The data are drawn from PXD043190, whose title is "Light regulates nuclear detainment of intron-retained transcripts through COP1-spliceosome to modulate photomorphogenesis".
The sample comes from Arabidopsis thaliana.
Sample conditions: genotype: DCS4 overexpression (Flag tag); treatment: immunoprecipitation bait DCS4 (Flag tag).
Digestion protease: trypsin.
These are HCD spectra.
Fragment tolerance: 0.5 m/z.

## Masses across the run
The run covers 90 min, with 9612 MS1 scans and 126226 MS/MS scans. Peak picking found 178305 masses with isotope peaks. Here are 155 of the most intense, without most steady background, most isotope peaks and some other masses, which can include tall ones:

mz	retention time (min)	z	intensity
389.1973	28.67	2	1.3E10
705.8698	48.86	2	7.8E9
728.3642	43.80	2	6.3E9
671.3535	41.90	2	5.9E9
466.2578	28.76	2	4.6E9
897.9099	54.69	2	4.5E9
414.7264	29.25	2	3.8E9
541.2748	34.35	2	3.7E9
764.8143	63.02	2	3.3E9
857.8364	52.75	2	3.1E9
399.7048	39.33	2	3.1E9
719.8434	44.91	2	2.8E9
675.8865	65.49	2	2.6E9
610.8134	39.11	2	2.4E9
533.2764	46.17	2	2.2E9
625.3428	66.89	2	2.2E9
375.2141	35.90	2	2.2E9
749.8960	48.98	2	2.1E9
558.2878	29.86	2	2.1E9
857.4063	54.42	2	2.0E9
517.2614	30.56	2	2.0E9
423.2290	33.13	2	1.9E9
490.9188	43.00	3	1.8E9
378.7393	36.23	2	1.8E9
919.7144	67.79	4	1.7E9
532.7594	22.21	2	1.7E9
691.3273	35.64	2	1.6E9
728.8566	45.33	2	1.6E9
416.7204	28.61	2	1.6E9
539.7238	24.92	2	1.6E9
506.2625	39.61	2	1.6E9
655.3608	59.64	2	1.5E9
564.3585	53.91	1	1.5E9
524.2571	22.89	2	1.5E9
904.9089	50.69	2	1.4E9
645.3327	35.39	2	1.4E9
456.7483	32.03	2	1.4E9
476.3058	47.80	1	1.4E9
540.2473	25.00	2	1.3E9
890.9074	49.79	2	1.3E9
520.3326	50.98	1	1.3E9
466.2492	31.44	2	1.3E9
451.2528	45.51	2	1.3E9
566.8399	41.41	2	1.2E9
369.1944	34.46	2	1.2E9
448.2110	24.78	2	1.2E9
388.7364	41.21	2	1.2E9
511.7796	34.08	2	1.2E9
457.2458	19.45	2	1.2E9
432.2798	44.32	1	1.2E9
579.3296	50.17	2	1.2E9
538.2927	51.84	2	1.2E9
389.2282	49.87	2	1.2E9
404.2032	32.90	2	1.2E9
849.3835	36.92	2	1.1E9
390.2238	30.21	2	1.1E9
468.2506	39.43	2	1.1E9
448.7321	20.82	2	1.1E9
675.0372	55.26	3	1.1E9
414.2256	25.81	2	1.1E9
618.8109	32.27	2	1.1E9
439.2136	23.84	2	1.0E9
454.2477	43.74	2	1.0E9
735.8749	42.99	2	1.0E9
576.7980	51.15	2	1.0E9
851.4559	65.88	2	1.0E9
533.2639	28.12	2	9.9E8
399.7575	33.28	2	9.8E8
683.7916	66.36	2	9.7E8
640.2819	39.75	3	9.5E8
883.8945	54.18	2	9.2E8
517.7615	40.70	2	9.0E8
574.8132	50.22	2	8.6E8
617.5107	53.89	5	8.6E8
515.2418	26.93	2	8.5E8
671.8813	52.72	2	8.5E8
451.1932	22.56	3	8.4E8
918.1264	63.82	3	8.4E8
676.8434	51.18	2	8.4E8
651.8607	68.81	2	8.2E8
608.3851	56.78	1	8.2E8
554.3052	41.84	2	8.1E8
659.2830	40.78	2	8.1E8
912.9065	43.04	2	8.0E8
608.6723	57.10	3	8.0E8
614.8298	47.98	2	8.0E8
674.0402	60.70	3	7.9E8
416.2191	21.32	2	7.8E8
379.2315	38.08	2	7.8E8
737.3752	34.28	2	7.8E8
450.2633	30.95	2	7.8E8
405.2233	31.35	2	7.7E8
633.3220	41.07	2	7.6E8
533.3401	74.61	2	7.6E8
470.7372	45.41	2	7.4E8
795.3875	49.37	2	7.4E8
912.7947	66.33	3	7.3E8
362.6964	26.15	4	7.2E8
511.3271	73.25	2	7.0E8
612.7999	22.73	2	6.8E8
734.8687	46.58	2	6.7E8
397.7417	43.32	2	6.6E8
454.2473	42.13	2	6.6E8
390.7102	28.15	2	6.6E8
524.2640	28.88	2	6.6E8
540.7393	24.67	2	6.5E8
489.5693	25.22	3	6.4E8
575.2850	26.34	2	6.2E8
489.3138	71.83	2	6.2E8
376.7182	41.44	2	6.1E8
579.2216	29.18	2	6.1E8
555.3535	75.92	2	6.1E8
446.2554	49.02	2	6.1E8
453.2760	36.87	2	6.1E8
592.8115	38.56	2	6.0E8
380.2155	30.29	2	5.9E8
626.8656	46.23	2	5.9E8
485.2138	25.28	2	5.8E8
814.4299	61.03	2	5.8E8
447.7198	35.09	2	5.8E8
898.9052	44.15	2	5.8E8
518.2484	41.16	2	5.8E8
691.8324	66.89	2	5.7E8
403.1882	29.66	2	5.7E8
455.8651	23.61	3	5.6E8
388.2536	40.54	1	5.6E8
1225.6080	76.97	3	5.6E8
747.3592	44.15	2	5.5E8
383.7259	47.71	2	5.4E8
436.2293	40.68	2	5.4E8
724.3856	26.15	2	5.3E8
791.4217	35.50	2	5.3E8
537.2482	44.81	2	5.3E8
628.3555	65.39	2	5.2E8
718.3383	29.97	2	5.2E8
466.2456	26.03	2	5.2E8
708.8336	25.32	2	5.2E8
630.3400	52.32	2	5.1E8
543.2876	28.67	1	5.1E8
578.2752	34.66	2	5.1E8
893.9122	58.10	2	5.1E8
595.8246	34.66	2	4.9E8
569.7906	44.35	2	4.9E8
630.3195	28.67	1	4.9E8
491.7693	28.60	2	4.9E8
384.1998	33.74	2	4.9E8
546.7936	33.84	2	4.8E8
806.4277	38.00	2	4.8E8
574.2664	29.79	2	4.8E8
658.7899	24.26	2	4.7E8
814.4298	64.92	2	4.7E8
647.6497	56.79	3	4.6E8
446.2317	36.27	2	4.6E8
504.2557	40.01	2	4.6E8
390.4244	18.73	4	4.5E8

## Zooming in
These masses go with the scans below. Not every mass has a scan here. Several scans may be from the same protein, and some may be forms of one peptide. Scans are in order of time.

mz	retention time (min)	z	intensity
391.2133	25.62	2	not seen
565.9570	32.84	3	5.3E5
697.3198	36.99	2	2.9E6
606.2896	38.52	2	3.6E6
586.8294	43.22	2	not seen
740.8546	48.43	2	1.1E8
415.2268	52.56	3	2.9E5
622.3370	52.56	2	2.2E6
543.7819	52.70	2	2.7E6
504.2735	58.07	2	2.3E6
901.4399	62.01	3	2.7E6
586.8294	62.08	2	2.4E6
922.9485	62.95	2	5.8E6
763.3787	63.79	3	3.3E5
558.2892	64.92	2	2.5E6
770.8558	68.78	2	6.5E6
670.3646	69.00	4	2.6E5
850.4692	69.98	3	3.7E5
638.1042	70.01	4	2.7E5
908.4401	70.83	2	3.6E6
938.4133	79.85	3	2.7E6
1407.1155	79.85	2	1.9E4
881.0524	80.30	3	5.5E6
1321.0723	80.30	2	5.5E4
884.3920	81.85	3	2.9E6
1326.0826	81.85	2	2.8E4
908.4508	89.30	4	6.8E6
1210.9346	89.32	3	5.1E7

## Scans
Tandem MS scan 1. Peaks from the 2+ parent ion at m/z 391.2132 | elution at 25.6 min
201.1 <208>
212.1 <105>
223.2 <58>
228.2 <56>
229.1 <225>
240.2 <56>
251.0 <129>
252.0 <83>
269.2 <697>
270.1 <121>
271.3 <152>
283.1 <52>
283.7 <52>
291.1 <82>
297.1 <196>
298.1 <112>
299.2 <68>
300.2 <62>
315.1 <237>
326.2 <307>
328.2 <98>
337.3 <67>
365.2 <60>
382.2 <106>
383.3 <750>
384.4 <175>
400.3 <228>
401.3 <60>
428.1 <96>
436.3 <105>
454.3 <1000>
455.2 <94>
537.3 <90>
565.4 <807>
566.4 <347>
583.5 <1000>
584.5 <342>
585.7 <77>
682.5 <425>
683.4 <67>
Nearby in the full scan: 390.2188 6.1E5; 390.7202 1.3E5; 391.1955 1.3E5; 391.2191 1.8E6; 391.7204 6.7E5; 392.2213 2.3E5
Identified fragments: 454.3 -> y5, 583.5 -> y6, 383.3 -> y4, 269.2 -> y2, 682.5 -> y7, 584.5 -> y6 isotope, 326.2 -> y3, 384.4 -> y4 isotope, 382.2 -> parent-H2O^2+, 328.2 -> b3, 455.2 -> y5 isotope, 683.4 -> y7 isotope
Suggested sequence: VVEAGGLH (prob. 0.99)

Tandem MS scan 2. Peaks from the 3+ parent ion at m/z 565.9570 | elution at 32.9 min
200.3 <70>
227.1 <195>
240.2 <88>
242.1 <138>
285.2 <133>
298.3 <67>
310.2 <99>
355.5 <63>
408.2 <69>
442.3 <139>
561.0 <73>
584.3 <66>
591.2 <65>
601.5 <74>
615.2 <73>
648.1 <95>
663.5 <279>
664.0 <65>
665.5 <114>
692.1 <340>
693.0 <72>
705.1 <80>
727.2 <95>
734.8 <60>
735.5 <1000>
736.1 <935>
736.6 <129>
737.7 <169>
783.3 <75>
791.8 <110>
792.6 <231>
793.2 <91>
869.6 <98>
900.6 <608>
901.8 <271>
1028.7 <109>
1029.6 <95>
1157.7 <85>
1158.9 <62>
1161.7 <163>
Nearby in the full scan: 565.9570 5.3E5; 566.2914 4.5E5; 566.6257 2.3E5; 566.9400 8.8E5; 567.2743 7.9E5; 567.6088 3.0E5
Identified fragments: 735.5 -> y13^2+, 900.6 -> y7, 692.1 -> y12^2+, 663.5 -> y11^2+, 901.8 -> y7 isotope, 227.1 -> b2, 791.8 -> y14^2+, 1028.7 -> y8, 310.2 -> y2, 1157.7 -> y9, 601.5 -> y4, 615.2 -> y10^2+, 584.3 -> y4-NH3
Suggested sequence: IISGPAEKPSDQYYK (prob. 0.99)

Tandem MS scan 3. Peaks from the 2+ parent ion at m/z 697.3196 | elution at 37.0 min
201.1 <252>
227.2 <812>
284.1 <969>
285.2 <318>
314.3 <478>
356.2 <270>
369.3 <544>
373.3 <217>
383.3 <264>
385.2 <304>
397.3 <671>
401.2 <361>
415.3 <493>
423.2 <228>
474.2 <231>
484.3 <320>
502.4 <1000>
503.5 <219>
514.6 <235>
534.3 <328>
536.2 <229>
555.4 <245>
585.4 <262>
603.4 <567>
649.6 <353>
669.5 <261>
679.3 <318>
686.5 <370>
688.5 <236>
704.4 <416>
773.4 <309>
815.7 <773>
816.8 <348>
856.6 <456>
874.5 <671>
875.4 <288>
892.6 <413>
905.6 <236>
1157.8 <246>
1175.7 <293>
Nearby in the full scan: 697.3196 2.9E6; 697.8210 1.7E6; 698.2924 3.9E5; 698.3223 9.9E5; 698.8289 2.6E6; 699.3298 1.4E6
Identified fragments: 502.4 -> y5, 874.5 -> b9-H2O, 603.4 -> y6 or b6, 314.3 -> b3, 704.4 -> b7, 892.6 -> b9, 401.2 -> b4, 1175.7 -> b12, 875.4 -> b9-H2O isotope, 383.3 -> b4-H2O, 585.4 -> b6-H2O or y6-H2O, 1157.8 -> b12-H2O, 688.5 -> parent-H2O^2+, 503.5 -> y5 isotope, 373.3 -> a4
Suggested sequence: LAESSDTSTPEGLS (prob. 0.90)

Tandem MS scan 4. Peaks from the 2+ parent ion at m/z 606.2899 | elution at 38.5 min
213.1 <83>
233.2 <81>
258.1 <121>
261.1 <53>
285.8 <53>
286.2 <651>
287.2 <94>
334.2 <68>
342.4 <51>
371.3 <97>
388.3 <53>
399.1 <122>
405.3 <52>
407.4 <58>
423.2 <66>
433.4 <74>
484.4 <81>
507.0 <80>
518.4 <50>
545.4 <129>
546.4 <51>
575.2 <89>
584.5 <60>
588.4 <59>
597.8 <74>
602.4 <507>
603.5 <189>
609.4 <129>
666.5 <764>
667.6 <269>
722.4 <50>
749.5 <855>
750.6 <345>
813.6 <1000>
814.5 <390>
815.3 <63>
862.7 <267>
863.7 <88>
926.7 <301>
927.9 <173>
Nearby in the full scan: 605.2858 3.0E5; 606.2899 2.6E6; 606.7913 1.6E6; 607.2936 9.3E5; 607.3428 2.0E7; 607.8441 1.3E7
Identified fragments: 813.6 -> y7, 666.5 -> y6, 286.2 -> b3, 814.5 -> y7 isotope, 926.7 -> y8, 667.6 -> y6 isotope, 862.7 -> a9, 927.9 -> y8 isotope, 609.4 -> y5, 258.1 -> a3, 371.3 -> a4, 423.2 -> y3, 407.4 -> y7^2+, 405.3 -> y3-H2O
Suggested sequence: GEVIFGGETM[Oxidation]R (prob. 0.99)

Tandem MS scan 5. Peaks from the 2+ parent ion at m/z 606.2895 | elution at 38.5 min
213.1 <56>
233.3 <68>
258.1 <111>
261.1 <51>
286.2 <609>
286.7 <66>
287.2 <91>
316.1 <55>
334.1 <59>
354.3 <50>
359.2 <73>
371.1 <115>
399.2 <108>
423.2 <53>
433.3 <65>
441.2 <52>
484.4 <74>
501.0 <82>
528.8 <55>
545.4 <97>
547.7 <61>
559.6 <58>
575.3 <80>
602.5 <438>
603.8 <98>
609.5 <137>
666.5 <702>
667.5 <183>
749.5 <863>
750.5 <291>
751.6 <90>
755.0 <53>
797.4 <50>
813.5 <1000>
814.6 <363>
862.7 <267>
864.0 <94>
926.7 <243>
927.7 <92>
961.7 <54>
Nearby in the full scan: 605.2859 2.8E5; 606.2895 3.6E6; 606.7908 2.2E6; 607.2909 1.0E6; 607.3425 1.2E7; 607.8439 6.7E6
Same precursor as scan 4 and at about the same time. The peaks in common include scan 4's b3, y3, y5, y6, y7 and y8.
Identified fragments: 813.5 -> y7, 666.5 -> y6, 286.2 -> b3, 814.6 -> y7 isotope, 862.7 -> a9, 926.7 -> y8, 667.5 -> y6 isotope, 609.5 -> y5, 258.1 -> a3, 399.2 -> b4, 927.7 -> y8 isotope, 423.2 -> y3
Suggested sequence: GEVIFGGETM[Oxidation]R (prob. 0.99)

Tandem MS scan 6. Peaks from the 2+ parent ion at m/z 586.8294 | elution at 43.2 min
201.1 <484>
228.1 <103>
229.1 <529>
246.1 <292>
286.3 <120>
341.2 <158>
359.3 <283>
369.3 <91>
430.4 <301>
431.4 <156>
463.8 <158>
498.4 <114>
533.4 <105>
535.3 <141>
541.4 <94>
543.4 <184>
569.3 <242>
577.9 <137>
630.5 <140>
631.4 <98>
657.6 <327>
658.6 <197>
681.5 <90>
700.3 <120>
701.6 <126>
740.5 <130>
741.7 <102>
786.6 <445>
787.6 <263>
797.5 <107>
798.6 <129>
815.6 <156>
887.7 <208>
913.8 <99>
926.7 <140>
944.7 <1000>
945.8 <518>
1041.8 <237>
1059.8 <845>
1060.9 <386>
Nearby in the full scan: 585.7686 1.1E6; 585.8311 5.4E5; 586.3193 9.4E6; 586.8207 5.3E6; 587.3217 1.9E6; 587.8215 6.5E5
Identified fragments: 944.7 -> y9, 1059.8 -> y10, 229.1 -> b2, 945.8 -> y9 isotope, 201.1 -> a2, 786.6 -> y7, 1060.9 -> y10 isotope, 657.6 -> y6, 430.4 -> y4, 246.1 -> y2, 359.3 -> y3 or a4, 787.6 -> y7 isotope, 887.7 -> y8, 543.4 -> y5, 341.2 -> y3-H2O, 926.7 -> y9-H2O, 630.5 -> b6, 577.9 -> parent-H2O^2+, 286.3 -> b3, 498.4 -> b5-H2O, 797.5 -> b8-NH3, 228.1 -> y2-H2O, 369.3 -> b4-H2O
Suggested sequence: LDGTENIALVK (prob. 0.99)

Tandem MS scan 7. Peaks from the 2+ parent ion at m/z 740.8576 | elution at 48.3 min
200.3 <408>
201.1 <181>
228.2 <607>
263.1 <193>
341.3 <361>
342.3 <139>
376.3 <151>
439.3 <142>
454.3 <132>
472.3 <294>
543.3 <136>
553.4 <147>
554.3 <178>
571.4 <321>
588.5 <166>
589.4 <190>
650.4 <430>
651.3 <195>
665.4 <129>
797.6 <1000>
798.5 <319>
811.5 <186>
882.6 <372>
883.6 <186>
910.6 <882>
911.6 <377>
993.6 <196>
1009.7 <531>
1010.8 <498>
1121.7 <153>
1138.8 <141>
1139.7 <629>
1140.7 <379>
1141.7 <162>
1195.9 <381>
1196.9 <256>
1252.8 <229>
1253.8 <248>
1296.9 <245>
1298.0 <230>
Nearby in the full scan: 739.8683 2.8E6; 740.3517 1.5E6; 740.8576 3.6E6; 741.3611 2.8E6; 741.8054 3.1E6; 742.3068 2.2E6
Identified fragments: 797.6 -> y7, 910.6 -> y8, 1009.7 -> y9, 650.4 -> y6, 1195.9 -> y11, 911.6 -> y8 isotope, 571.4 -> b6, 798.5 -> y7 isotope, 472.3 -> b5, 1196.9 -> y11 isotope, 1296.9 -> y12, 1298.0 -> y12 isotope, 651.3 -> y6 isotope, 589.4 -> y11-H2O^2+, 1121.7 -> y10-NH3, 553.4 -> b6-H2O, 1138.8 -> y10, 543.3 -> a6, 454.3 -> b5-H2O
Suggested sequence: SPTGEVIFGGETMR (prob. 0.99)

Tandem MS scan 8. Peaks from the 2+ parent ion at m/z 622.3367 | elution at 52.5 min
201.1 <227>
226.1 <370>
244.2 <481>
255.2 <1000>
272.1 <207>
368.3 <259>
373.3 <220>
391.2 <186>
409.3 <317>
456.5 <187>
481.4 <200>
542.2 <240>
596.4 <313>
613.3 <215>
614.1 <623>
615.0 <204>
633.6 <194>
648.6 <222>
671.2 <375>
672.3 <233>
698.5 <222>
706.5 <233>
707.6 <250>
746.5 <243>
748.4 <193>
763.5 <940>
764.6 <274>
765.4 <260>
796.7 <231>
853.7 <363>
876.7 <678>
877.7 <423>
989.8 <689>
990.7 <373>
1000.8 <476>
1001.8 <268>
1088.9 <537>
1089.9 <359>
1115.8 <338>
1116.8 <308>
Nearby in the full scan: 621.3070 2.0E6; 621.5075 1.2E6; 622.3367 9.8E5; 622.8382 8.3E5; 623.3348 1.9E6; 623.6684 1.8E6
Identified fragments: 255.2 -> y2, 763.5 -> b7, 989.8 -> b9, 876.7 -> b8, 1088.9 -> b10, 244.2 -> b2, 1000.8 -> y9, 877.7 -> b8 isotope, 990.7 -> b9 isotope, 853.7 -> y8, 1089.9 -> b10 isotope, 1115.8 -> y10, 596.4 -> y5, 764.6 -> b7 isotope, 1001.8 -> y9 isotope, 368.3 -> y3, 746.5 -> b7-NH3, 796.7 -> y7, 648.6 -> b6, 373.3 -> b3-H2O, 613.3 -> parent-H2O^2+, 481.4 -> y4, 391.2 -> b3
Suggested sequence: KDFGSIDILVH (prob. 0.99)

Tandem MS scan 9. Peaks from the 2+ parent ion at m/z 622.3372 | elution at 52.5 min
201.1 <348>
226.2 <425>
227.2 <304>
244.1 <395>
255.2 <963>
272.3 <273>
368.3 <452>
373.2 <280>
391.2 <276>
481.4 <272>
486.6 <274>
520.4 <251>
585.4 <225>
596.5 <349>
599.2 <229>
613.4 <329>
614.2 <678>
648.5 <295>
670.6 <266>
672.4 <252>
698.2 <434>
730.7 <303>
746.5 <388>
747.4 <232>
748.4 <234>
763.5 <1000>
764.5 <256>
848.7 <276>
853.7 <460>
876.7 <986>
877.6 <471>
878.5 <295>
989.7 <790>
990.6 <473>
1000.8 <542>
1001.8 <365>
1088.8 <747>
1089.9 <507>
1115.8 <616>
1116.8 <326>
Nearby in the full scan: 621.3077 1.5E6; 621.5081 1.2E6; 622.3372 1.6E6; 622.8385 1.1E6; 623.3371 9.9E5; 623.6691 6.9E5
Same precursor as scan 8 and at about the same time. Recurring here: scan 8's b10, y2, y3, y4, y5, y8, y9 and y10.
Identified fragments: 763.5 -> b7, 876.7 -> b8, 255.2 -> y2, 989.7 -> b9, 1088.8 -> b10, 1115.8 -> y10, 1000.8 -> y9, 1089.9 -> b10 isotope, 990.6 -> b9 isotope, 877.6 -> b8 isotope, 853.7 -> y8, 368.3 -> y3, 226.2 -> b2-H2O, 746.5 -> b7-NH3, 1001.8 -> y9 isotope, 596.5 -> y5, 613.4 -> parent-H2O^2+, 1116.8 -> y10 isotope, 648.5 -> b6, 391.2 -> b3, 848.7 -> a8, 486.6 -> b9-H2O^2+, 481.4 -> y4, 764.5 -> b7 isotope, 747.4 -> b7-NH3 isotope
Suggested sequence: KDFGSIDILVH (prob. 0.99)

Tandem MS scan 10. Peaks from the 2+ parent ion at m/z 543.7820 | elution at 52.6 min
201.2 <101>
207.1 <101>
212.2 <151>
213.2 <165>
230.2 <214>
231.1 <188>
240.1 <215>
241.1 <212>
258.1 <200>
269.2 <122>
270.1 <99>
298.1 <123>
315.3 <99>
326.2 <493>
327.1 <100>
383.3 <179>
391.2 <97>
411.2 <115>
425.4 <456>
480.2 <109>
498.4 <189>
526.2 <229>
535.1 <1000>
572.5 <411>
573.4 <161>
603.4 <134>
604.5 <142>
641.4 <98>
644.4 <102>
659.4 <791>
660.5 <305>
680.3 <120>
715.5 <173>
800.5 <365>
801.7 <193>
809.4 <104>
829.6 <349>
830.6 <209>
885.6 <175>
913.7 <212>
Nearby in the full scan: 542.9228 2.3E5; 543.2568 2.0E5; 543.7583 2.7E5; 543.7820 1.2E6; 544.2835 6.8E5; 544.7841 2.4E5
Identified fragments: 535.1 -> parent-H2O^2+, 659.4 -> y6, 326.2 -> y3, 425.4 -> y4, 572.5 -> y5, 800.5 -> b8-H2O, 829.6 -> y8, 660.5 -> y6 isotope, 240.1 -> b2-H2O, 230.2 -> a2, 830.6 -> y8 isotope, 258.1 -> b2, 801.7 -> b8-H2O isotope, 498.4 -> b5-NH3, 573.4 -> y5 isotope, 298.1 -> b3-NH3, 269.2 -> y2, 411.2 -> b4-NH3, 644.4 -> b6-H2O, 315.3 -> b3, 641.4 -> y6-H2O
Suggested sequence: QEGLSFVGLH (prob. 0.99)

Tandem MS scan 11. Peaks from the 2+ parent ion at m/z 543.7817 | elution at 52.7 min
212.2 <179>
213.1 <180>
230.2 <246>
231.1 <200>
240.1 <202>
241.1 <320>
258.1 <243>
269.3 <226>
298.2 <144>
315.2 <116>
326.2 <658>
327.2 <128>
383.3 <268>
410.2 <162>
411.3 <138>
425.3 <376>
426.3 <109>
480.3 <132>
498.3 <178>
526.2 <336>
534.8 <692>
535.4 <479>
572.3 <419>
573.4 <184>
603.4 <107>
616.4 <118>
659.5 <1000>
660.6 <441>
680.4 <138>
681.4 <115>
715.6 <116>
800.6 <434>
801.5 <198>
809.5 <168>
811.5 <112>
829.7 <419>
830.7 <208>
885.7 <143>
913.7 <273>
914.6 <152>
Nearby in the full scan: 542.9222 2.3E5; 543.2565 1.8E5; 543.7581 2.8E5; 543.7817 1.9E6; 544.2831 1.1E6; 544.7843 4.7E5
The same precursor as scan 10 and at about the same time. The peaks in common include that scan's b2, b3, y2, y3, y4, y5, y6 and y8.
Identified fragments: 659.5 -> y6, 534.8 -> parent-H2O^2+, 326.2 -> y3, 660.6 -> y6 isotope, 572.3 -> y5, 829.7 -> y8, 425.3 -> y4, 241.1 -> b2-NH3, 913.7 -> b9-H2O, 230.2 -> a2, 258.1 -> b2, 269.3 -> y2, 830.7 -> y8 isotope, 240.1 -> b2-H2O, 573.4 -> y5 isotope, 498.3 -> b5-NH3, 410.2 -> b4-H2O, 914.6 -> b9-H2O isotope, 298.2 -> b3-NH3, 315.2 -> b3, 811.5 -> y8-H2O, 426.3 -> y4 isotope
Suggested sequence: QEGLSFVGLH (prob. 0.99)

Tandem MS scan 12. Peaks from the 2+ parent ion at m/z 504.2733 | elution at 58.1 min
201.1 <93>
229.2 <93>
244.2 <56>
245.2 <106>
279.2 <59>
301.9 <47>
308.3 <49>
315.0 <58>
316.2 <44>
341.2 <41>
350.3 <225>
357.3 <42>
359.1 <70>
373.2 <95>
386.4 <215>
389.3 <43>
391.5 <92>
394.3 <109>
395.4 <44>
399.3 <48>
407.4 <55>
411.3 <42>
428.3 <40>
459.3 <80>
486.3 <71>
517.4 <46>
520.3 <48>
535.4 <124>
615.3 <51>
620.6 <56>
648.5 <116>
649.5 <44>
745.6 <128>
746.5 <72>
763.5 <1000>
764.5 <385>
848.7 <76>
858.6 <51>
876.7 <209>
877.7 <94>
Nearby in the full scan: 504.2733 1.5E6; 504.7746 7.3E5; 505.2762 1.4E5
Compared with scan 8, this peptide measures about 236.13 Da lighter. The peaks in common include scan 8's b2, b3, b6, b7 and b8. Moved by the same mass: scan 8's y4 to 245.2 (y2 here).
Identified fragments: 763.5 -> b7, 876.7 -> b8, 745.6 -> b7-H2O, 535.4 -> b5, 648.5 -> b6, 245.2 -> y2, 373.2 -> b3-H2O, 877.7 -> b8 isotope, 391.5 -> b3, 848.7 -> a8, 244.2 -> b2, 858.6 -> b8-H2O, 517.4 -> b5-H2O, 649.5 -> b6 isotope
Suggested sequence: KDFGSIDIL (prob. 0.99)

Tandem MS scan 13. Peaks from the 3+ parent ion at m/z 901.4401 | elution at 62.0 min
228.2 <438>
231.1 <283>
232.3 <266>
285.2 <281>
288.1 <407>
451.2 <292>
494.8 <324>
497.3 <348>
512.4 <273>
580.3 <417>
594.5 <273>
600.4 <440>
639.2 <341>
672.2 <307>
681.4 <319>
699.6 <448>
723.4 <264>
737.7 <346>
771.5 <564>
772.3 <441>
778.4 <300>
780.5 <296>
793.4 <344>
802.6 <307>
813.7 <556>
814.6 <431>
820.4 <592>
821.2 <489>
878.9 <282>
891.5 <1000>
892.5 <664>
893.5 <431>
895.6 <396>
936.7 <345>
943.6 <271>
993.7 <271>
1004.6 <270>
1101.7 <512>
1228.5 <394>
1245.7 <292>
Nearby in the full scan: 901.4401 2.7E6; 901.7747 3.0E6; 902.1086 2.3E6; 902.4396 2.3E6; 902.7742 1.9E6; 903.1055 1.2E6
Identified fragments: 891.5 -> b8, 892.5 -> b8 isotope, 820.4 -> b7, 1101.7 -> b10, 288.1 -> b3, 895.6 -> parent-H2O^3+, 936.7 -> b19^2+, 494.8 -> b9^2+, 780.5 -> b15^2+, 451.2 -> b4, 1245.7 -> b12, 285.2 -> y3-H2O, 512.4 -> y5-H2O
Suggested sequence: SAEYMTHAPLGSLNSVGGVATEINAVN (prob. 0.90)

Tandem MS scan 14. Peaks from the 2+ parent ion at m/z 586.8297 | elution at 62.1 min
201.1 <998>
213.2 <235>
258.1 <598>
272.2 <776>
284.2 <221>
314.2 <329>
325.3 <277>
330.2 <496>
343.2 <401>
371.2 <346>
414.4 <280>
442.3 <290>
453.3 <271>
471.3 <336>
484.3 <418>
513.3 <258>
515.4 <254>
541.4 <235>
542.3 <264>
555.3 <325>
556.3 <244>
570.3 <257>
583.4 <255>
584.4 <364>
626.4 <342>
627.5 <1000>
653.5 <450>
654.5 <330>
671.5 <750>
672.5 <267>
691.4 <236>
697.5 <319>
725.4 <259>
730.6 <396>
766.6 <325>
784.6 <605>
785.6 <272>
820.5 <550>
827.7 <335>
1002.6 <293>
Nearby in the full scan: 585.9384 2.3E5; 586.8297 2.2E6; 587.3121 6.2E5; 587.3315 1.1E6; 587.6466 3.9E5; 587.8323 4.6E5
Identified fragments: 201.1 -> b2, 272.2 -> b3, 671.5 -> b8, 784.6 -> b9, 343.2 -> b4, 471.3 -> b6, 414.4 -> b5, 325.3 -> b4-H2O, 785.6 -> b9 isotope, 453.3 -> b6-H2O, 672.5 -> b8 isotope, 542.3 -> b7
Suggested sequence: SLAAAGAEILVGT (prob. 0.99)

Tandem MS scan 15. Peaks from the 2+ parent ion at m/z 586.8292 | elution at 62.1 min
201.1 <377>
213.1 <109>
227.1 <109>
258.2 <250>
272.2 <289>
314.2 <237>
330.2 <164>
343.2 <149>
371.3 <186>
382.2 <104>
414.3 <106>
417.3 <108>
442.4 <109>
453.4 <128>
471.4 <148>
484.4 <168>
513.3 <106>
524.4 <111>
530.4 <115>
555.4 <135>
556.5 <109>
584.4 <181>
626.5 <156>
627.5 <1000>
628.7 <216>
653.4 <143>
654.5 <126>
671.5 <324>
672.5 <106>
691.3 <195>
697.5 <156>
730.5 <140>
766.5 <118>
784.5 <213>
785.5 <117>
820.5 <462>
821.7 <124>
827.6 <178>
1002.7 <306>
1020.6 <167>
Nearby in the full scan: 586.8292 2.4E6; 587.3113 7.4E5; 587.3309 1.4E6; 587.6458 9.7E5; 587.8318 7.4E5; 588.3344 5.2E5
Same precursor as scan 14 and at about the same time. The peaks in common include scan 14's b2, b3, b4, b5, b6, b8 and b9.
Identified fragments: 201.1 -> b2, 671.5 -> b8, 272.2 -> b3, 258.2 -> y3-H2O, 784.5 -> b9, 371.3 -> y4-H2O, 484.4 -> y5-H2O, 343.2 -> b4, 471.4 -> b6, 653.4 -> b8-H2O, 453.4 -> b6-H2O, 766.5 -> b9-H2O, 785.5 -> b9 isotope, 524.4 -> b7-H2O, 672.5 -> b8 isotope, 414.3 -> b5
Suggested sequence: SLAAAGAEILVGT (prob. 0.99)

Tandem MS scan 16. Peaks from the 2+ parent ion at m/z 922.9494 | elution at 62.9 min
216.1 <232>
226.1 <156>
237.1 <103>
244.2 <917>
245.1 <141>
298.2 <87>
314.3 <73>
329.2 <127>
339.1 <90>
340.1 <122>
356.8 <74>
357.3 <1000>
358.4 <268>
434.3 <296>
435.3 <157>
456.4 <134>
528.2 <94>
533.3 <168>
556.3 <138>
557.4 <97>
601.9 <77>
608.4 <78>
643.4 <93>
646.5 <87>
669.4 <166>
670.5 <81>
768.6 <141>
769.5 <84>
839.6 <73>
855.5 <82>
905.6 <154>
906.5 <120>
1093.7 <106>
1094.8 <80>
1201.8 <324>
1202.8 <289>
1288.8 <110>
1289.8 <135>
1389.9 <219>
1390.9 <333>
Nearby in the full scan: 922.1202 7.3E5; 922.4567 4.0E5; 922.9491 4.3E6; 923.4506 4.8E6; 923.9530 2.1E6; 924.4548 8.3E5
Identified fragments: 357.3 -> b3, 244.2 -> b2, 1201.8 -> y10, 434.3 -> y3, 1202.8 -> y10 isotope, 358.4 -> b3 isotope, 216.1 -> a2, 1389.9 -> y12, 533.3 -> y4, 226.1 -> b2-H2O, 456.4 -> b4, 329.2 -> a3, 340.1 -> b3-NH3, 1288.8 -> y11, 557.4 -> b5, 339.1 -> b3-H2O, 646.5 -> y5
Suggested sequence: NELVTSPSLEEIVHYD (prob. 0.99)

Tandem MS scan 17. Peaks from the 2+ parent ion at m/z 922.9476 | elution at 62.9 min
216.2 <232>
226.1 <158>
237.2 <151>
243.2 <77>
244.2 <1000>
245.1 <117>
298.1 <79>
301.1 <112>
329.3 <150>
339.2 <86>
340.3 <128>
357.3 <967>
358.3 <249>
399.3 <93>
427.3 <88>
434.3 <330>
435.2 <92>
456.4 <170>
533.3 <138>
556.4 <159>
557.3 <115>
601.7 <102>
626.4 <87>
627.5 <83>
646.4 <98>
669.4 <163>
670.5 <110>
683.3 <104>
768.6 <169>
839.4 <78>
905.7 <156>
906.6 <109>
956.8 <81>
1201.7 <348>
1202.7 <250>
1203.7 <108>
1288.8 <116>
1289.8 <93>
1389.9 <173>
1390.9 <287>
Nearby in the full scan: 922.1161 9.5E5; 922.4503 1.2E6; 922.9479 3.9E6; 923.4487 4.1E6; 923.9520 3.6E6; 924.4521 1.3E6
The same precursor as scan 16 and at about the same time. Recurring here: that scan's b3, b4, y3, y4, y5, y10, y11 and y12.
Identified fragments: 244.2 -> b2, 357.3 -> b3, 1201.7 -> y10, 434.3 -> y3, 1202.7 -> y10 isotope, 358.3 -> b3 isotope, 216.2 -> a2, 1389.9 -> y12, 456.4 -> b4, 226.1 -> b2-H2O, 329.3 -> a3, 533.3 -> y4, 340.3 -> b3-NH3, 1288.8 -> y11, 601.7 -> y10^2+, 646.4 -> y5, 1289.8 -> y11 isotope, 435.2 -> y3 isotope, 626.4 -> b6-H2O, 339.2 -> b3-H2O
Suggested sequence: NELVTSPSLEEIVHYD (prob. 0.99)

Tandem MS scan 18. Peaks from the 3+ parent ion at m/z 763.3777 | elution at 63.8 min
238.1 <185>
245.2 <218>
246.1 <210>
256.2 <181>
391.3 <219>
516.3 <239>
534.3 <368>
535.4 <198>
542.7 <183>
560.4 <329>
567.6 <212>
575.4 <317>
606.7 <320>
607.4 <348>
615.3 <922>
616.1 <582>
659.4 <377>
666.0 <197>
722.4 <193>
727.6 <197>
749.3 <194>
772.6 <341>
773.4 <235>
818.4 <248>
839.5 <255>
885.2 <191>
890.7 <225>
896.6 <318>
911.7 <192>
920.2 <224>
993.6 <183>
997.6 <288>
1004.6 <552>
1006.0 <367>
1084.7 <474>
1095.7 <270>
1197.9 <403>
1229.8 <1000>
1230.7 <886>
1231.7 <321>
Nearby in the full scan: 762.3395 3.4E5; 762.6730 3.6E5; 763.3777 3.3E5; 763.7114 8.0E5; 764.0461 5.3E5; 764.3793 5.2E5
Identified fragments: 1229.8 -> y11, 615.3 -> y11^2+, 1230.7 -> y11 isotope, 1004.6 -> y9, 659.4 -> b6, 772.6 -> b7, 560.4 -> b5, 575.4 -> y5, 890.7 -> y8, 391.3 -> y3, 666.0 -> y12^2+
Suggested sequence: IM[Oxidation]AVEVLWTPQNEADALSER (prob. 0.90)

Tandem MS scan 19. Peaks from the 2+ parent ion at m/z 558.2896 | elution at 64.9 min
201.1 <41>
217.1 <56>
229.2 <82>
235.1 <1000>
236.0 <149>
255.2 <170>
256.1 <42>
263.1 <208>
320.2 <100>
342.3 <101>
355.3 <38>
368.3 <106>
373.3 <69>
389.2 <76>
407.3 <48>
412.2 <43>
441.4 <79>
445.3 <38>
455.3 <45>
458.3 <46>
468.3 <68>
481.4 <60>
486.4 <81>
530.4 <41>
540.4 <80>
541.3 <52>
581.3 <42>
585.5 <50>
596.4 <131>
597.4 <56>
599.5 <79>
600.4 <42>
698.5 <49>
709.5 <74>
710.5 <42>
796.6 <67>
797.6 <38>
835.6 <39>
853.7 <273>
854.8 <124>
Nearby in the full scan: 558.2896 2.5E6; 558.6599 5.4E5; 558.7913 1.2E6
Relative to scan 8, this peptide measures about 128.09 Da lighter. Recurring here: scan 8's y2, y3, y4, y5, y7 and y8. Shifted by that mass: that scan's b3 to 263.1 (b2 here).
Identified fragments: 235.1 -> a2, 853.7 -> y8, 263.1 -> b2, 255.2 -> y2, 596.4 -> y5, 854.8 -> y8 isotope, 368.3 -> y3, 320.2 -> b3, 389.2 -> b4-H2O, 709.5 -> y6, 796.6 -> y7, 481.4 -> y4, 597.4 -> y5 isotope, 407.3 -> b4, 710.5 -> y6 isotope, 835.6 -> y8-H2O, 797.6 -> y7 isotope, 355.3 -> y6^2+
Suggested sequence: DFGSIDILVH (prob. 0.99)

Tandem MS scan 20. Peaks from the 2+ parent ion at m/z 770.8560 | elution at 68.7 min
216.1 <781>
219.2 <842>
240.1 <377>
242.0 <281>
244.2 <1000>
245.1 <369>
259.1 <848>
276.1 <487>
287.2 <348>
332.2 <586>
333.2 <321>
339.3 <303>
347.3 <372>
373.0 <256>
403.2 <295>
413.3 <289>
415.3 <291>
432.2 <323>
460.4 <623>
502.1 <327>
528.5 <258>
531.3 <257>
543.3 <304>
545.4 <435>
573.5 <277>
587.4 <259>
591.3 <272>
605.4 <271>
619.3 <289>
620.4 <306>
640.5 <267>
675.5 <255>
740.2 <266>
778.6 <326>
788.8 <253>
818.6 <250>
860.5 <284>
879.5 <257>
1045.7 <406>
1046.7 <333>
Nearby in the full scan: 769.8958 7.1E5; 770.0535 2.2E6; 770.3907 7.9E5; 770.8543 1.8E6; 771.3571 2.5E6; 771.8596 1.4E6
Identified fragments: 219.2 -> b2, 460.4 -> b5, 332.2 -> b3, 276.1 -> y2, 1045.7 -> b11, 1046.7 -> b11 isotope, 403.2 -> b4, 573.5 -> b6, 879.5 -> y8-H2O
Suggested sequence: AFIAGIADDNGYGWA (prob. 0.98)

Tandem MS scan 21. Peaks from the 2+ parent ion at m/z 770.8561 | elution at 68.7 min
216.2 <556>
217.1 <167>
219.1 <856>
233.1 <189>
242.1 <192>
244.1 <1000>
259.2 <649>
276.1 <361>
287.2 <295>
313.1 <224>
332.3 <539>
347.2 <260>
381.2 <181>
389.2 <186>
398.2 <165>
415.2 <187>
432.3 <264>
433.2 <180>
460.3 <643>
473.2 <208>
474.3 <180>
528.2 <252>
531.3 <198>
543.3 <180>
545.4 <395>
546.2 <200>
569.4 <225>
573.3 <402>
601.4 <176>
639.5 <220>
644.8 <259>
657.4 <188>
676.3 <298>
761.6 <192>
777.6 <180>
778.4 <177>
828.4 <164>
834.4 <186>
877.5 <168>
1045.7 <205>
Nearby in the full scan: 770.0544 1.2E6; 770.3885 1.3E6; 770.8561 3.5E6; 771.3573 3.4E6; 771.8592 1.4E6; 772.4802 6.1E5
The same precursor as scan 20 and at about the same time. Recurring here: that scan's b2, b3, b5, b6, b11 and y2.
Identified fragments: 219.1 -> b2, 259.2 -> y2-NH3, 460.3 -> b5, 332.3 -> b3, 573.3 -> b6, 545.4 -> a6, 276.1 -> y2, 432.3 -> a5, 1045.7 -> b11
Suggested sequence: AFIAGIADDNGYGWA (prob. 0.95)

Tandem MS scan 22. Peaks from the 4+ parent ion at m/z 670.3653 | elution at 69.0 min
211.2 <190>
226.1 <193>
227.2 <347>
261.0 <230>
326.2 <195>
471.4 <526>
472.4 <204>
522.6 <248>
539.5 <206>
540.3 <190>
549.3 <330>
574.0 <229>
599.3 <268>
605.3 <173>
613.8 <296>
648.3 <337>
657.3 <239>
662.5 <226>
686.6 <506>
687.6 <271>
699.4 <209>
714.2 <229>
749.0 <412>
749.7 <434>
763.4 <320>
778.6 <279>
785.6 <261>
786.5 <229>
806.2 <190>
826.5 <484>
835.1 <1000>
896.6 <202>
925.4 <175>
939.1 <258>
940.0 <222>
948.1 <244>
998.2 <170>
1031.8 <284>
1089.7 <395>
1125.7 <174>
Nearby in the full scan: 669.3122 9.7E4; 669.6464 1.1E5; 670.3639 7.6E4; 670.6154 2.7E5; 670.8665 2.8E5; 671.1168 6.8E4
Identified fragments: 471.4 -> y4, 686.6 -> y6, 749.0 -> b14^2+, 227.2 -> b2-NH3, 648.3 -> b6, 763.4 -> b7, 613.8 -> b11^2+, 1031.8 -> b20-H2O^2+, 687.6 -> y6 isotope, 599.3 -> y5, 785.6 -> y7, 657.3 -> b12^2+, 261.0 -> y2, 472.4 -> y4 isotope, 896.6 -> y8-H2O, 226.1 -> b2-H2O, 806.2 -> b15^2+
Suggested sequence: KDFGSIDILVHSLANGPEVSKPLLE (prob. 0.90)

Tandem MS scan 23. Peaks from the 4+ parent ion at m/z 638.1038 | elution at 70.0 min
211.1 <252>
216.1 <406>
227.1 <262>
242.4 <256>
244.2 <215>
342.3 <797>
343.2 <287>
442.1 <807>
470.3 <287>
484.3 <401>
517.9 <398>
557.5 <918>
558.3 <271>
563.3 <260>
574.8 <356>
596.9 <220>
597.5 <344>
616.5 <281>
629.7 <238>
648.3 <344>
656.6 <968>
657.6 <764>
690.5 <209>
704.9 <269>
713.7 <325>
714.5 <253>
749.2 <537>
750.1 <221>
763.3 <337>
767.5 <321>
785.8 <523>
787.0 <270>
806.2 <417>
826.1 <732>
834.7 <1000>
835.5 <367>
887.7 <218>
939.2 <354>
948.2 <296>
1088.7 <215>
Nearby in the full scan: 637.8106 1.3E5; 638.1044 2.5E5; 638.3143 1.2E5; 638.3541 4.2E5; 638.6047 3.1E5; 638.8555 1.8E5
Relative to scan 22, this peptide measures about 129.05 Da lighter. Recurring here: scan 22's b6, b7, b14^2+ and b15^2+. Shifted by that mass: that scan's y4 to 342.3 (y3 here), y5 to 470.3 (y4 here), y6 to 557.5 (y5 here).
Identified fragments: 834.7 -> b16^2+, 656.6 -> y6 or b12^2+, 557.5 -> y5, 342.3 -> y3, 749.2 -> b14^2+, 785.8 -> y7, 806.2 -> b15^2+, 216.1 -> a2, 648.3 -> b6, 763.3 -> b7, 713.7 -> b13^2+, 470.3 -> y4, 787.0 -> y7 isotope, 227.1 -> b2-NH3 or y2-H2O, 1088.7 -> b10, 244.2 -> b2
Suggested sequence: KDFGSIDILVHSLANGPEVSKPLL (prob. 0.99)

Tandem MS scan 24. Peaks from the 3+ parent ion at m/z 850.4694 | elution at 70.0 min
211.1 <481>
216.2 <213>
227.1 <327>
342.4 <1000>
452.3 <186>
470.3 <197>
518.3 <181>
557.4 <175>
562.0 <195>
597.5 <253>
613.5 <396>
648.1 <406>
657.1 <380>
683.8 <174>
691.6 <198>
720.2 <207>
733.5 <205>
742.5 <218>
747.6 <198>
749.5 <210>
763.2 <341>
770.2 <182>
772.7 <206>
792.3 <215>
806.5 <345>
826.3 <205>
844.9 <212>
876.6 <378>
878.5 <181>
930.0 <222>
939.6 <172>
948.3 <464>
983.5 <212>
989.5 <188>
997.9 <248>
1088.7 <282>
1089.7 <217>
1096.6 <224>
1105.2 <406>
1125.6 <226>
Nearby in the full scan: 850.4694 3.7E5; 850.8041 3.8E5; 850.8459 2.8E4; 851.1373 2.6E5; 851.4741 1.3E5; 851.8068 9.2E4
Same neutral mass as scan 23, at another charge and at about the same time. Shared peaks include that scan's b10, y3, y4 and y5.
Identified fragments: 342.4 -> y3, 648.1 -> b12-H2O^2+ or b6, 613.5 -> b11^2+, 657.1 -> b12^2+, 876.6 -> b8, 227.1 -> y2-H2O or b2-NH3, 1088.7 -> b10, 1089.7 -> b10 isotope, 216.2 -> a2, 844.9 -> parent-H2O^3+, 470.3 -> y4, 989.5 -> b9, 518.3 -> b5-NH3, 557.4 -> y5, 939.6 -> y9
Suggested sequence: KDFGSIDILVHSLANGPEVSKPLL (prob. 0.90)

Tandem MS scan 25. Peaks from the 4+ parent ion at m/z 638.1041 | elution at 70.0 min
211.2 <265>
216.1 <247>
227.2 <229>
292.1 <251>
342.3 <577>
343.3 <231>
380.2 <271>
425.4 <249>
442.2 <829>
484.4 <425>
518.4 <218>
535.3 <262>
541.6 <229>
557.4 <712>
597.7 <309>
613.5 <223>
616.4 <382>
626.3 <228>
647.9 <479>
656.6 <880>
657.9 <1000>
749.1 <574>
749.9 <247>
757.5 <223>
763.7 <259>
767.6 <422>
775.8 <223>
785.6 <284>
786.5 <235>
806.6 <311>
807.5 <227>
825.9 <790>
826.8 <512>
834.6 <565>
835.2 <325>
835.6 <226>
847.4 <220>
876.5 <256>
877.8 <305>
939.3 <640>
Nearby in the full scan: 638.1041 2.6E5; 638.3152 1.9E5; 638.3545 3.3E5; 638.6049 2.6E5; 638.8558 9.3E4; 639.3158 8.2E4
The same neutral mass as scan 24, at another charge and at about the same time. The peaks in common include that scan's b8, b11^2+, y3 and y5.
Identified fragments: 656.6 -> y6, 557.4 -> y5, 342.3 -> y3, 749.1 -> b14^2+, 834.6 -> b16^2+, 785.6 -> y7, 535.3 -> b5, 876.5 -> b8, 227.2 -> b2-NH3 or y2-H2O, 613.5 -> b11^2+, 518.4 -> b5-NH3
Suggested sequence: KDFGSIDILVHSLANGPEVSKPLL (prob. 0.99)

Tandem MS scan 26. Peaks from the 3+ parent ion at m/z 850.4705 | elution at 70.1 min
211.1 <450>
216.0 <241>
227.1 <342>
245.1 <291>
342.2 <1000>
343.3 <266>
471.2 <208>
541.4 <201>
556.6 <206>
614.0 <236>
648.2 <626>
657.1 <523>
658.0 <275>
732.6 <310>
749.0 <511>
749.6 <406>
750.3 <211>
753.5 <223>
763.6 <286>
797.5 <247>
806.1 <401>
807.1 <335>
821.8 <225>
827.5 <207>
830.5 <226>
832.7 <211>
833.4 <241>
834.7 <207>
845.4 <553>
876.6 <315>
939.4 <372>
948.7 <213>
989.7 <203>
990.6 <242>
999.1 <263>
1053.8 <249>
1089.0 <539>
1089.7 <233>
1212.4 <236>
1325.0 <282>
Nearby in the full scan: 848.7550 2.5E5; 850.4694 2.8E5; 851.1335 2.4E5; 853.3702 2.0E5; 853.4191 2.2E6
The same neutral mass as scan 25, at another charge and at about the same time. Shared peaks include scan 25's b8, b14^2+, b16^2+ and y3.
Identified fragments: 342.2 -> y3, 648.2 -> b12-H2O^2+ or b6, 657.1 -> b12^2+, 749.0 -> b14^2+, 806.1 -> b15^2+, 939.4 -> y9, 876.6 -> b8, 245.1 -> y2, 763.6 -> b7, 1325.0 -> y13, 1053.8 -> y10, 834.7 -> b16^2+, 989.7 -> b9
Suggested sequence: KDFGSIDILVHSLANGPEVSKPLL (prob. 0.99)

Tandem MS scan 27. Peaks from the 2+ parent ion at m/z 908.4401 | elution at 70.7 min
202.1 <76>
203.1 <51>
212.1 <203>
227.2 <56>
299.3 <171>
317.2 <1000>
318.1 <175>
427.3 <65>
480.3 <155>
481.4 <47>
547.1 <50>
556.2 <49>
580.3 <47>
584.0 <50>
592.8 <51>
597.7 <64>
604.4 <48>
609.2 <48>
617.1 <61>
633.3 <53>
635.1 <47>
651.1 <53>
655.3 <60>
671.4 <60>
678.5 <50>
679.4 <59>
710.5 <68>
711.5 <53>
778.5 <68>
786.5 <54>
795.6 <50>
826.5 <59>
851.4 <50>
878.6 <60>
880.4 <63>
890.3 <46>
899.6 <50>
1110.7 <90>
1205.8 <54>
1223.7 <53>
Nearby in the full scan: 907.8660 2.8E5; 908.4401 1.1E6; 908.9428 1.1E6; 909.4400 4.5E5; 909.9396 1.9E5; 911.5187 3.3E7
Identified fragments: 317.2 -> y4, 299.3 -> y4-H2O, 480.3 -> y5, 1110.7 -> b12, 202.1 -> y3-H2O, 778.5 -> b9-NH3, 1205.8 -> b13-H2O, 1223.7 -> b13, 795.6 -> b9, 899.6 -> parent-H2O^2+, 609.2 -> b7, 481.4 -> y5 isotope
Suggested sequence: VAGNGPLGEAEDLLYPGGS (prob. 0.90)

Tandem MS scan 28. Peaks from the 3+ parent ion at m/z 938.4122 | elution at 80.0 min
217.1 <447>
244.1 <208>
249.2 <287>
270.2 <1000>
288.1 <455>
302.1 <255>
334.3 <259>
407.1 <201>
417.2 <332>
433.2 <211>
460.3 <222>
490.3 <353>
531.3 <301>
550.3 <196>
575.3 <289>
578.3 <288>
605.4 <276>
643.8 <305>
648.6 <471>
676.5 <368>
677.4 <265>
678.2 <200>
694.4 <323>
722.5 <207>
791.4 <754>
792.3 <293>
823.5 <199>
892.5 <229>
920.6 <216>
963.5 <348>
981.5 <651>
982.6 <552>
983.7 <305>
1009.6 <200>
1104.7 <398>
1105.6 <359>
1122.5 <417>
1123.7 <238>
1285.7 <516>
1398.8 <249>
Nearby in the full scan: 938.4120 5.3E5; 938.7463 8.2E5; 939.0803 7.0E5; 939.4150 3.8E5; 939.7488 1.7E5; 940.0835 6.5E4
Identified fragments: 981.5 -> y9, 1285.7 -> b12, 1122.5 -> b11, 694.4 -> y6-H2O or a7, 578.3 -> b5, 249.2 -> a2, 334.3 -> b3, 1398.8 -> b13, 920.6 -> b9-H2O, 722.5 -> b7, 823.5 -> a8, 550.3 -> a5
Suggested sequence: YLGPFSGESPSYLTGEFPGDYGWDTA (prob. 0.90)

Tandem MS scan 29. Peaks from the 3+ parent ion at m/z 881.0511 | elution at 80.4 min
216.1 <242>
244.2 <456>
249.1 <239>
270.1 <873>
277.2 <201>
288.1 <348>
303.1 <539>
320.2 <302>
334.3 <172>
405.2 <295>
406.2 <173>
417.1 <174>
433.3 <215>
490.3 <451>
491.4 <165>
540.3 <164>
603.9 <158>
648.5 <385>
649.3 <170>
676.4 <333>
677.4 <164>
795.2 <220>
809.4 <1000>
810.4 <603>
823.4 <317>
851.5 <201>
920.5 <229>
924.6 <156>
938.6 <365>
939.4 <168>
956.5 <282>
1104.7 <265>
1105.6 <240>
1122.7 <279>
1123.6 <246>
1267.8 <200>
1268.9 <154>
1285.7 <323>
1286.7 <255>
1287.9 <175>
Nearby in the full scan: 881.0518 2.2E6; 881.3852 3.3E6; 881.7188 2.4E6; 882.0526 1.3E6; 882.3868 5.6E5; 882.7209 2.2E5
Compared with scan 28, this peptide measures about 172.08 Da lighter. Recurring here: that scan's b3, b11 and b12. Shifted by that mass: scan 28's y9 to 809.4 (y7 here).
Identified fragments: 809.4 -> y7, 810.4 -> y7 isotope, 938.6 -> b9, 1285.7 -> b12, 320.2 -> y2, 956.5 -> y8, 1122.7 -> b11, 1104.7 -> b11-H2O, 1286.7 -> b12 isotope, 1123.6 -> b11 isotope, 920.5 -> b9-H2O, 277.2 -> b2, 851.5 -> b8, 1267.8 -> b12-H2O, 334.3 -> b3, 939.4 -> b9 isotope, 540.3 -> y4, 1268.9 -> b12-H2O isotope
Suggested sequence: YLGPFSGESPSYLTGEFPGDYGWD (prob. 0.90)

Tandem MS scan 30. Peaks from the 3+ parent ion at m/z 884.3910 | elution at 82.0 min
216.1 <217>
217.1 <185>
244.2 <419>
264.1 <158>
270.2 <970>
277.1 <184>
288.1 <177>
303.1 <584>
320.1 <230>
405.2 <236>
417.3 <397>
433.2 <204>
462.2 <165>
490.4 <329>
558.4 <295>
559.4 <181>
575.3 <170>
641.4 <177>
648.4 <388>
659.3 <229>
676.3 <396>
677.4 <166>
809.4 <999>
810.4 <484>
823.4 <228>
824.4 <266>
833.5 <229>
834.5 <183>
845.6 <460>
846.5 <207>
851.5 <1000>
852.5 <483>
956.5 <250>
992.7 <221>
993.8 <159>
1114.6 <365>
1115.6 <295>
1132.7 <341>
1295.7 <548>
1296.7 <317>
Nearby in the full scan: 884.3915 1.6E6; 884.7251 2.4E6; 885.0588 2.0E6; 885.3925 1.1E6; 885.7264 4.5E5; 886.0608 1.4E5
Identified fragments: 851.5 -> b8, 809.4 -> y7, 1295.7 -> b12, 810.4 -> y7 isotope, 852.5 -> b8 isotope, 648.4 -> b12^2+, 1114.6 -> b11-H2O, 1132.7 -> b11, 1296.7 -> b12 isotope, 1115.6 -> b11-H2O isotope, 956.5 -> y8, 320.1 -> y2, 833.5 -> b8-H2O, 823.4 -> a8, 277.1 -> b2
Suggested sequence: YLGPFSGEPPSYLTGEFPGDYGWD (prob. 0.90)

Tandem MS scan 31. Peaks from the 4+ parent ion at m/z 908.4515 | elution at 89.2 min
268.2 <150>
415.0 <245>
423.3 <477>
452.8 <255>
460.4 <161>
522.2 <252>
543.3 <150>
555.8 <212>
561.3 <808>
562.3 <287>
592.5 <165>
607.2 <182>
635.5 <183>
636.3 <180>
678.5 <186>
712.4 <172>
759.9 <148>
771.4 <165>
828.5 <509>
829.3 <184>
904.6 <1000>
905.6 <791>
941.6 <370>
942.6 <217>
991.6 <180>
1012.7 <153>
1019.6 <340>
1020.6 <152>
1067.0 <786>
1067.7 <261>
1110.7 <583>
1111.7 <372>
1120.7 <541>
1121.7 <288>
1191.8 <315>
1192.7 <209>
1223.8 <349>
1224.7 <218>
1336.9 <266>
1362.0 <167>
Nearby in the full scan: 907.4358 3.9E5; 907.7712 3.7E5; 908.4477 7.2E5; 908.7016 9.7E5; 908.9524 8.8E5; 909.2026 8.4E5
Identified fragments: 904.6 -> y8, 1067.0 -> y21^2+, 1110.7 -> b12, 1120.7 -> y10, 1111.7 -> b12 isotope, 1223.8 -> b13, 1019.6 -> y9, 1191.8 -> y11, 1121.7 -> y10 isotope, 1336.9 -> b14, 452.8 -> y8^2+, 1224.7 -> b13 isotope, 1192.7 -> y11 isotope, 678.5 -> y6, 1362.0 -> y13, 592.5 -> b7-NH3, 460.4 -> y4, 1020.6 -> y9 isotope
Suggested sequence: VAGNGPLGEAEDLLYPGGSFDPLGLATDPEAFAELK (prob. 0.90)

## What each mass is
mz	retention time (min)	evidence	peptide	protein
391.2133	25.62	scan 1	VVEAGGLH	SECA1
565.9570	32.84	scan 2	IISGPAEKPSDQYYK	SECA1
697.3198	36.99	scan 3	LAESSDTSTPEGLS	hypothetical protein (A0A7G2E0P5)
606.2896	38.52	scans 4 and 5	GEVIFGGETM[Oxidation]R	psbC
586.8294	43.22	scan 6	LDGTENIALVK	RIBA3
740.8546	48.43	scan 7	SPTGEVIFGGETMR	psbC
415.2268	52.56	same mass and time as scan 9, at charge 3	KDFGSIDILVH	MOD1
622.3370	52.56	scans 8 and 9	KDFGSIDILVH	MOD1
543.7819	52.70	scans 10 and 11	QEGLSFVGLH	NIR1
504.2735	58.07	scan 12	KDFGSIDIL	MOD1
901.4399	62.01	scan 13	SAEYMTHAPLGSLNSVGGVATEINAVN	psbC
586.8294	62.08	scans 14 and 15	SLAAAGAEILVGT	MOD1
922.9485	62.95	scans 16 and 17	NELVTSPSLEEIVHYD	DXR
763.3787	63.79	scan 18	IM[Oxidation]AVEVLWTPQNEADALSER	hypothetical protein (A0A7G2E0P5)
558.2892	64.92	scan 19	DFGSIDILVH	MOD1
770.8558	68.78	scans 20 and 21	AFIAGIADDNGYGWA	MOD1
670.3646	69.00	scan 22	KDFGSIDILVHSLANGPEVSKPLLE	MOD1
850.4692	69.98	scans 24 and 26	KDFGSIDILVHSLANGPEVSKPLL	MOD1
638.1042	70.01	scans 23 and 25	KDFGSIDILVHSLANGPEVSKPLL	MOD1
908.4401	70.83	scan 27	VAGNGPLGEAEDLLYPGGS	LHCB1.1 (or a close relative)
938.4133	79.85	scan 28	YLGPFSGESPSYLTGEFPGDYGWDTA	LHCB1.1 (or a close relative)
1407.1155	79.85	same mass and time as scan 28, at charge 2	YLGPFSGESPSYLTGEFPGDYGWDTA	LHCB1.1 (or a close relative)
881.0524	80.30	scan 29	YLGPFSGESPSYLTGEFPGDYGWD	LHCB1.1 (or a close relative)
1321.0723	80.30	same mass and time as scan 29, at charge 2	YLGPFSGESPSYLTGEFPGDYGWD	LHCB1.1 (or a close relative)
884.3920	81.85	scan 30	YLGPFSGEPPSYLTGEFPGDYGWD	a variant or close relative of LHCB1.1
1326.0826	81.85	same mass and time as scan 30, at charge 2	YLGPFSGEPPSYLTGEFPGDYGWD	a variant or close relative of LHCB1.1
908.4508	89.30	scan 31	VAGNGPLGEAEDLLYPGGSFDPLGLATDPEAFAELK	LHCB1.1 (or a close relative)
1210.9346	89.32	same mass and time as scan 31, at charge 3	VAGNGPLGEAEDLLYPGGSFDPLGLATDPEAFAELK	LHCB1.1 (or a close relative)

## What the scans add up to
- Scans 1 and 2: 2 peptides of Protein translocase subunit SECA1, chloroplastic (SECA1, Q9SYI0). These scans cover residues 298-312 and 695-702 of its 1022 residues.
- Scans 3 and 18: 2 peptides of hypothetical protein (AT9943_LOCUS3911, A0A7G2E0P5). These scans cover residues 227-240 and 355-374 of its 386 residues.
- Scans 4, 5, 7 and 13: 3 peptides of Photosystem II CP43 reaction center protein (psbC, P56778). These scans cover residues 344-357 and 392-418 of its 473 residues.
- Scans 8, 9, 12, 14, 15, 19, 20, 21, 22, 23, 24, 25 and 26: 7 peptides of Enoyl-[acyl-carrier-protein] reductase [NADH], chloroplastic (MOD1, Q9SLA8). These scans cover residues 97-111, 115-127 and 201-225 of its 390 residues.
- Scans 27, 28, 29, 30 and 31: 5 peptides of Chlorophyll a-b binding protein 2, chloroplastic (LHCB1.1, P0CJ48) or of its close relatives.